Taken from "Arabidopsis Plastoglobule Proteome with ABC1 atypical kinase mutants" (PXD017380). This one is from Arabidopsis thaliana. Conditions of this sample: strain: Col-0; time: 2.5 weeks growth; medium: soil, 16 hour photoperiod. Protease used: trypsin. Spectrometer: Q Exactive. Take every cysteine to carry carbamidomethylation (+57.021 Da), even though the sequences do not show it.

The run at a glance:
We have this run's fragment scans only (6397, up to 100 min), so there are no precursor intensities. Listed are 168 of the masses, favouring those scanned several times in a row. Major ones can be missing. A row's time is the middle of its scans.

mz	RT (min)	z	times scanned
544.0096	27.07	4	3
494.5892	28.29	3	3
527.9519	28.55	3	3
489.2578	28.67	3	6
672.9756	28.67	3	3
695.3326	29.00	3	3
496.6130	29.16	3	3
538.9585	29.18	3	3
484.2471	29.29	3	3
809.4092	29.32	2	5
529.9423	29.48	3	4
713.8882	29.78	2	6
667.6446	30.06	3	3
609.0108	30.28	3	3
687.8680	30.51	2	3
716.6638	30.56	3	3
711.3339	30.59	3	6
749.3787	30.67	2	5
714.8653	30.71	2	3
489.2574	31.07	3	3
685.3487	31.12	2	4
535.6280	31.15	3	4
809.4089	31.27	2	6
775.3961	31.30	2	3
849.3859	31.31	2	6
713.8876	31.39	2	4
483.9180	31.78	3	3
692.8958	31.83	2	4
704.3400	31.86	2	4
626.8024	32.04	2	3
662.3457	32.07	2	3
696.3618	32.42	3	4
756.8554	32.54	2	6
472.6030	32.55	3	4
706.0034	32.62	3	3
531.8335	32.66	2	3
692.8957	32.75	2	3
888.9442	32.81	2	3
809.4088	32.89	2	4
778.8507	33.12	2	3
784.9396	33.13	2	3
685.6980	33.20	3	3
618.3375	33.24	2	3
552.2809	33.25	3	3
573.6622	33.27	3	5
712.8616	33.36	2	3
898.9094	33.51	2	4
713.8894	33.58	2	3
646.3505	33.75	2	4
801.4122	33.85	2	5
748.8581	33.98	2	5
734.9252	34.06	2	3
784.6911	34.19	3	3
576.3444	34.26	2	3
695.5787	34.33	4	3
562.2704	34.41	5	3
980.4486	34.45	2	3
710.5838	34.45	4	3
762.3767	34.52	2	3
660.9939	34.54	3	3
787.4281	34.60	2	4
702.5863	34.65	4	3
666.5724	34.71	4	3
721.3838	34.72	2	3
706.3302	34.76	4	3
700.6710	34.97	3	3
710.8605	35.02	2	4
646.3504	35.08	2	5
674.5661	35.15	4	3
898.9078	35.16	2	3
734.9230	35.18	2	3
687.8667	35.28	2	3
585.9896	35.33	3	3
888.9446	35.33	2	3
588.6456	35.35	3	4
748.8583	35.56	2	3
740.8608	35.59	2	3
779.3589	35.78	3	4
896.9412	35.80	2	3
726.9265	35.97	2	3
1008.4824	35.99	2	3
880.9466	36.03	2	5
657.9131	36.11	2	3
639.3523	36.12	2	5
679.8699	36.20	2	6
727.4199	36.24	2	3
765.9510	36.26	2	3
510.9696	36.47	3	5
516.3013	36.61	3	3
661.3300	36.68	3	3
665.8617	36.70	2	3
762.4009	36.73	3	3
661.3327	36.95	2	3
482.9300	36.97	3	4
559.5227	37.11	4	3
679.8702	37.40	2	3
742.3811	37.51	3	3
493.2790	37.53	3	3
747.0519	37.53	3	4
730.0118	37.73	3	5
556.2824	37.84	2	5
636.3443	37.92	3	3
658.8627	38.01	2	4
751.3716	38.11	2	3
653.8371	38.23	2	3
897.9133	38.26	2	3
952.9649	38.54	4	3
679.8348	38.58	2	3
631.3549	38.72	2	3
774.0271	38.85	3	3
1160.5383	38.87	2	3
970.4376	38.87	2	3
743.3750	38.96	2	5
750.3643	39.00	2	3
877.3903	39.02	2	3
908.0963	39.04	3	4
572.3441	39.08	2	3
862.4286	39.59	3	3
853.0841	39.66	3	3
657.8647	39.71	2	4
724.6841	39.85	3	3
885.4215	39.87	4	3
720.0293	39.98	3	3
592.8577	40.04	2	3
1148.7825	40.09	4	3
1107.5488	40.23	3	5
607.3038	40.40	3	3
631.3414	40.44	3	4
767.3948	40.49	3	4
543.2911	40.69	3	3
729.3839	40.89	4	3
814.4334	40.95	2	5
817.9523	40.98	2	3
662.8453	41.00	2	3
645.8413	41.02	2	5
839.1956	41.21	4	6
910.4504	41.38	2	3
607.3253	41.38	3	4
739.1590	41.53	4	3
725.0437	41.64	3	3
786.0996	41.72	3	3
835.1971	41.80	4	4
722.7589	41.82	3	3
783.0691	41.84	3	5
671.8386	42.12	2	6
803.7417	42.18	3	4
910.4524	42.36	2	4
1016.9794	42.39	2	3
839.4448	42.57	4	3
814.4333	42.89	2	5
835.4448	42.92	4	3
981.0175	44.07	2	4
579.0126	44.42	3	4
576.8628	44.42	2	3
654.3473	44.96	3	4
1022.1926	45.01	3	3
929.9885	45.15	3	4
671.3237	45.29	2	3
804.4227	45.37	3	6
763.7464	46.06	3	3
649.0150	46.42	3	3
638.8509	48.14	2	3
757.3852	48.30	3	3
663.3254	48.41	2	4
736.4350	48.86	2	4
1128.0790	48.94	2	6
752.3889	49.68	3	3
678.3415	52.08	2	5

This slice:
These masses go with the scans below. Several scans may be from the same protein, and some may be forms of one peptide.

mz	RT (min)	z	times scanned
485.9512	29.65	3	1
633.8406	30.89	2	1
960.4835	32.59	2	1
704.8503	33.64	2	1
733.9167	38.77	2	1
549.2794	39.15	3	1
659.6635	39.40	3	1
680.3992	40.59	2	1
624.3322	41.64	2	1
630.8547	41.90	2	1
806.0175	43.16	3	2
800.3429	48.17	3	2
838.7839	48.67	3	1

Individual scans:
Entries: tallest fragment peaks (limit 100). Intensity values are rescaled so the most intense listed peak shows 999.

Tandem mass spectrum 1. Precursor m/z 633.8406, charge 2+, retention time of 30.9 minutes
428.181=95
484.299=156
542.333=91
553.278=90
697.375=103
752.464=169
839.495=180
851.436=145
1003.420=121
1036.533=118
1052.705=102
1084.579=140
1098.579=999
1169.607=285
Peptide: PASGDSPLQLGPK
How sure: highly likely, 90%
Not ruled out: none in contention
Protein: 2-methyl-6-phytyl-1,4-hydroquinone methyltransferase, chloroplastic (VTE3, Q9LY74)
Interpreted peaks: b5 (428.181), y5 (542.333), y7 (752.464), y8 (839.495), y11 (1098.579), y12 (1169.607)

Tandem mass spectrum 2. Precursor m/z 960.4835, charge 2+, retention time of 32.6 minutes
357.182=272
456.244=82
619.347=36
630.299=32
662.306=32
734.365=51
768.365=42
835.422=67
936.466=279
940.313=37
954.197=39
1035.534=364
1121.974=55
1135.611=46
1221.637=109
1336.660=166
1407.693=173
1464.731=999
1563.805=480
Peptide: DAAVVGADSVVTTDSSAVQK
How sure: almost certain, 99%
Not ruled out: none in contention
Protein: Inner membrane protein ALBINO3, chloroplastic (ALB3, Q8LBP4)
Interpreted peaks: b4 (357.182), b5 (456.244), y6 (619.347), y7 (734.365), b9-H2O (768.365), y8 (835.422), y9 (936.466), y10 (1035.534), y12 (1221.637), y13 (1336.660), y14 (1407.693), y15 (1464.731), y16 (1563.805)

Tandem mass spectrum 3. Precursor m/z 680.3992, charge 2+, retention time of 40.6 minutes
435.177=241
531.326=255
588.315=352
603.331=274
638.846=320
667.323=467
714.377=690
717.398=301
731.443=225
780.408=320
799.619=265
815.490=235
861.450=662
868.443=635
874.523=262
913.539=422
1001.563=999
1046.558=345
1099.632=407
Peptide: no peptide assigned

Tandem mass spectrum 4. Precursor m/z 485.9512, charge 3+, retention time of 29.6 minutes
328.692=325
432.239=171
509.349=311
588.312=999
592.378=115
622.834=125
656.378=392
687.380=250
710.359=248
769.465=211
Peptide: KPAVIM[Oxidation]IVGVNGGGK
How sure: highly likely, 90%
Not ruled out: none in contention
Protein: Cell division protein FtsY homolog, chloroplastic (CPFTSY, O80842)
Interpreted peaks: b6^2 (328.692), b5 (509.349), y7 (588.312), b6 (656.378), y8 (687.380), b7 (769.465)

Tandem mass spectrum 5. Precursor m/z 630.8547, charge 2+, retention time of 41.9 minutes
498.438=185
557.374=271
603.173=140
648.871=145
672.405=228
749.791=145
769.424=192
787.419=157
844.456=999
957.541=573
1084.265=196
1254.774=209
Peptide: GFVLGN[Deamidated]DGVLLR
How sure: highly likely, 90%
Not ruled out: none in contention
Protein: Photosystem II stability/assembly factor HCF136, chloroplastic (HCF136, O82660)
Interpreted peaks: y5 (557.374), y6 (672.405), y7-H2O (769.424), y7 (787.419), y8 (844.456), y9 (957.541)

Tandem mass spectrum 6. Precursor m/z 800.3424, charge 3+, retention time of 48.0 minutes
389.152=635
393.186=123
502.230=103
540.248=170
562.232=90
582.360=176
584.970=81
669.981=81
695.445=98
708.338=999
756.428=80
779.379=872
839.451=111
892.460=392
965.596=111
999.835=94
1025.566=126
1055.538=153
Peptide: [Gln->pyro-Glu]-QYNLDNM[Oxidation]M[Oxidation]DGFYIAPAFMDK
How sure: highly likely, 90%
Not ruled out: none in contention
Protein: Ribulose bisphosphate carboxylase/oxygenase activase, chloroplastic (RCA, P10896)
Interpreted peaks: b3 (389.152), y3 (393.186), b4 (502.230), y4 (540.248), internal PAFMD (562.232), y6 (708.338), y7 (779.379), y8 (892.460), y9 (1055.538)

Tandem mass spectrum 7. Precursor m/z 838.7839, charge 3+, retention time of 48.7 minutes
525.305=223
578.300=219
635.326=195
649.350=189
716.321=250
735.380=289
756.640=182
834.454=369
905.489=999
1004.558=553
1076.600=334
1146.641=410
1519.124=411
Peptide: GLPLGSGLGSSAASAAAAAVAVNEIFGR
How sure: about even, 60%
Not ruled out: anything else (about even, 40%)
Protein: Homoserine kinase (HSK, Q8L7R2), if the peptide is right
Interpreted peaks: b6 (525.305), y6 (735.380), y7 (834.454), y8 (905.489), y9 (1004.558), y11 (1146.641)

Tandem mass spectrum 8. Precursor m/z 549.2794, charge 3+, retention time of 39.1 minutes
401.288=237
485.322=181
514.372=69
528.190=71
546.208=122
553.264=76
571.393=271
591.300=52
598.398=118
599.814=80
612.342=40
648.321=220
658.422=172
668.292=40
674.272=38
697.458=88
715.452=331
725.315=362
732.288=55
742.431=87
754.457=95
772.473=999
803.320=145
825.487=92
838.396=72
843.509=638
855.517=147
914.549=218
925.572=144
Peptide: SEEEAWAAGGSGILLR
How sure: almost certain, 99%
Not ruled out: none in contention
Protein: Photosystem II stability/assembly factor HCF136, chloroplastic (HCF136, O82660)
Interpreted peaks: y3 (401.288), y4 (514.372), b5-H2O (528.190), b5 (546.208), y5 (571.393), y6 (658.422), y7 (715.452), b6 (732.288), y8-H2O (754.457), y8 (772.473), b7 (803.320), y9-H2O (825.487), y9 (843.509), y10 (914.549)

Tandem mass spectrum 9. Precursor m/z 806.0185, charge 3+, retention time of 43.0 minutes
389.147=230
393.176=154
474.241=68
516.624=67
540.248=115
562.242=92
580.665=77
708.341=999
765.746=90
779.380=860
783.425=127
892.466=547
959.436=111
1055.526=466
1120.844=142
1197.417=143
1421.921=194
Compared with scan 6, the neutral mass is about 17.03 Da heavier. The peaks in common include that scan's y3, y4, y6, y7, y8 and y9.
Peptide: QYNLDNM[Oxidation]M[Oxidation]DGFYIAPAFMDK
How sure: highly likely, 90%
Not ruled out: none in contention
Protein: Ribulose bisphosphate carboxylase/oxygenase activase, chloroplastic (RCA, P10896)
Interpreted peaks: b3-NH3 (389.147), y3 (393.176), y4 (540.248), y6 (708.341), y7 (779.380), y8 (892.466), y9 (1055.526), b10-NH3 (1197.417)

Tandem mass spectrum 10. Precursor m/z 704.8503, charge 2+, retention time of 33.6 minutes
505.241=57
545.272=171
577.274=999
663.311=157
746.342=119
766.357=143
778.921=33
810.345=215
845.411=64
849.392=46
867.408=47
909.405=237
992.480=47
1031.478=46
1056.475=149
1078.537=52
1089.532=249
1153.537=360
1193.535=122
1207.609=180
Peptide: VGVPFVM[Oxidation]GTTGGDR
How sure: highly likely, 90%
Not ruled out: none in contention
Protein: 4-hydroxy-tetrahydrodipicolinate reductase 1, chloroplastic (DAPB1, O80574) (or a close relative)
Interpreted peaks: y5 (505.241), y11-CH4SO^2 (545.272), y11^2 (577.274), y7 (663.311), y8-CH4SO (746.342), y8 (810.345), y9-CH4SO (845.411), y9 (909.405), y10-CH4SO (992.480), y10 (1056.475), y11-CH4SO (1089.532), y11 (1153.537)

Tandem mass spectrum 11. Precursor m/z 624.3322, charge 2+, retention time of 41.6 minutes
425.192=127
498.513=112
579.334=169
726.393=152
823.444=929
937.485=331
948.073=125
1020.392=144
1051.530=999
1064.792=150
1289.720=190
Peptide: PVNNPFSFLGR
How sure: almost certain, 99%
Not ruled out: none in contention
Protein: 2-methyl-6-phytyl-1,4-hydroquinone methyltransferase, chloroplastic (VTE3, Q9LY74)
Interpreted peaks: y6 (726.393), y7 (823.444), y8 (937.485), y9 (1051.530)

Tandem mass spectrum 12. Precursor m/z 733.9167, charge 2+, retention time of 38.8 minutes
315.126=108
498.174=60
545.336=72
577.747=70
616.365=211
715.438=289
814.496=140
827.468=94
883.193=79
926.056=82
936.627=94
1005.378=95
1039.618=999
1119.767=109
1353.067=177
Peptide: [Gln->pyro-Glu]-QGKLENIVGIPTSK
How sure: about even, 60%
Not ruled out: anything else (about even, 40%)
Protein: Probable ribose-5-phosphate isomerase 2 (RPI2, Q9ZU38), if the peptide is right
Interpreted peaks: y5 (545.336), y8 (814.496)

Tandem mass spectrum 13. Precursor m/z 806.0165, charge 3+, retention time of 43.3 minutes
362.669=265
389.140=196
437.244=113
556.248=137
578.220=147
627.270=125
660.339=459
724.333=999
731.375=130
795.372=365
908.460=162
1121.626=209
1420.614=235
Peptide: QYNLDNMM[Oxidation]DGFYIAPAFM[Oxidation]DK
How sure: about even, 45%
Not ruled out: QYNLDNM[Oxidation]MDGFYIAPAFM[Oxidation]DK (about even, 45%)
Protein: Ribulose bisphosphate carboxylase/oxygenase activase, chloroplastic (RCA, P10896)
Interpreted peaks, assuming the first: y6^2 (362.669), b3-NH3 (389.140), y4 (556.248), y5 (627.270), y6-CH4SO (660.339), y6 (724.333), y7-CH4SO (731.375), y7 (795.372), y8 (908.460)

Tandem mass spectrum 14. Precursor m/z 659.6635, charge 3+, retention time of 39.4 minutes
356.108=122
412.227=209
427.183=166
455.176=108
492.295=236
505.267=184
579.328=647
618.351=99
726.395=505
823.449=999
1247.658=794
Peptide: EEDVEKPVNNPFSFLGR
How sure: highly likely, 90%
Not ruled out: none in contention
Protein: 2-methyl-6-phytyl-1,4-hydroquinone methyltransferase, chloroplastic (VTE3, Q9LY74)
Interpreted peaks: b3-H2O (356.108), y7^2 (412.227), b4-H2O (455.176), y4 (492.295), y5 (579.328), y6 (726.395), y7 (823.449), y11 (1247.658)

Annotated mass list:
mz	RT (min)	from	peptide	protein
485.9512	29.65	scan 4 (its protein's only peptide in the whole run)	KPAVIM[Oxidation]IVGVNGGGK	CPFTSY (rests on one peptide)
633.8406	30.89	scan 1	PASGDSPLQLGPK	VTE3
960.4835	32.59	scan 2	DAAVVGADSVVTTDSSAVQK	ALB3
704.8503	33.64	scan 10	VGVPFVM[Oxidation]GTTGGDR	DAPB1 (or a close relative)
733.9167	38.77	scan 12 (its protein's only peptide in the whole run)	[Gln->pyro-Glu]-QGKLENIVGIPTSK (uncertain)	RPI2, if the peptide is right (rests on one peptide)
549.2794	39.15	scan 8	SEEEAWAAGGSGILLR	HCF136
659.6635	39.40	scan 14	EEDVEKPVNNPFSFLGR	VTE3
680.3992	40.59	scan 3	no label	-
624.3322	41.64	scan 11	PVNNPFSFLGR	VTE3
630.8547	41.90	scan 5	GFVLGN[Deamidated]DGVLLR	HCF136
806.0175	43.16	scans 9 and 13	QYNLDNM[Oxidation]M[Oxidation]DGFYIAPAFMDK	RCA
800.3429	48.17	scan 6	[Gln->pyro-Glu]-QYNLDNM[Oxidation]M[Oxidation]DGFYIAPAFMDK	RCA
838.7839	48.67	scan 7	GLPLGSGLGSSAASAAAAAVAVNEIFGR (uncertain)	HSK, if the peptide is right

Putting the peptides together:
- Scans 1, 11 and 14: 3 peptides of 2-methyl-6-phytyl-1,4-hydroquinone methyltransferase, chloroplastic (VTE3, Q9LY74). These scans cover residues 278-307 of its 338 residues.
- Scans 5 and 8: 2 peptides of Photosystem II stability/assembly factor HCF136, chloroplastic (HCF136, O82660). These scans cover residues 342-357 and 389-400 of its 403 residues.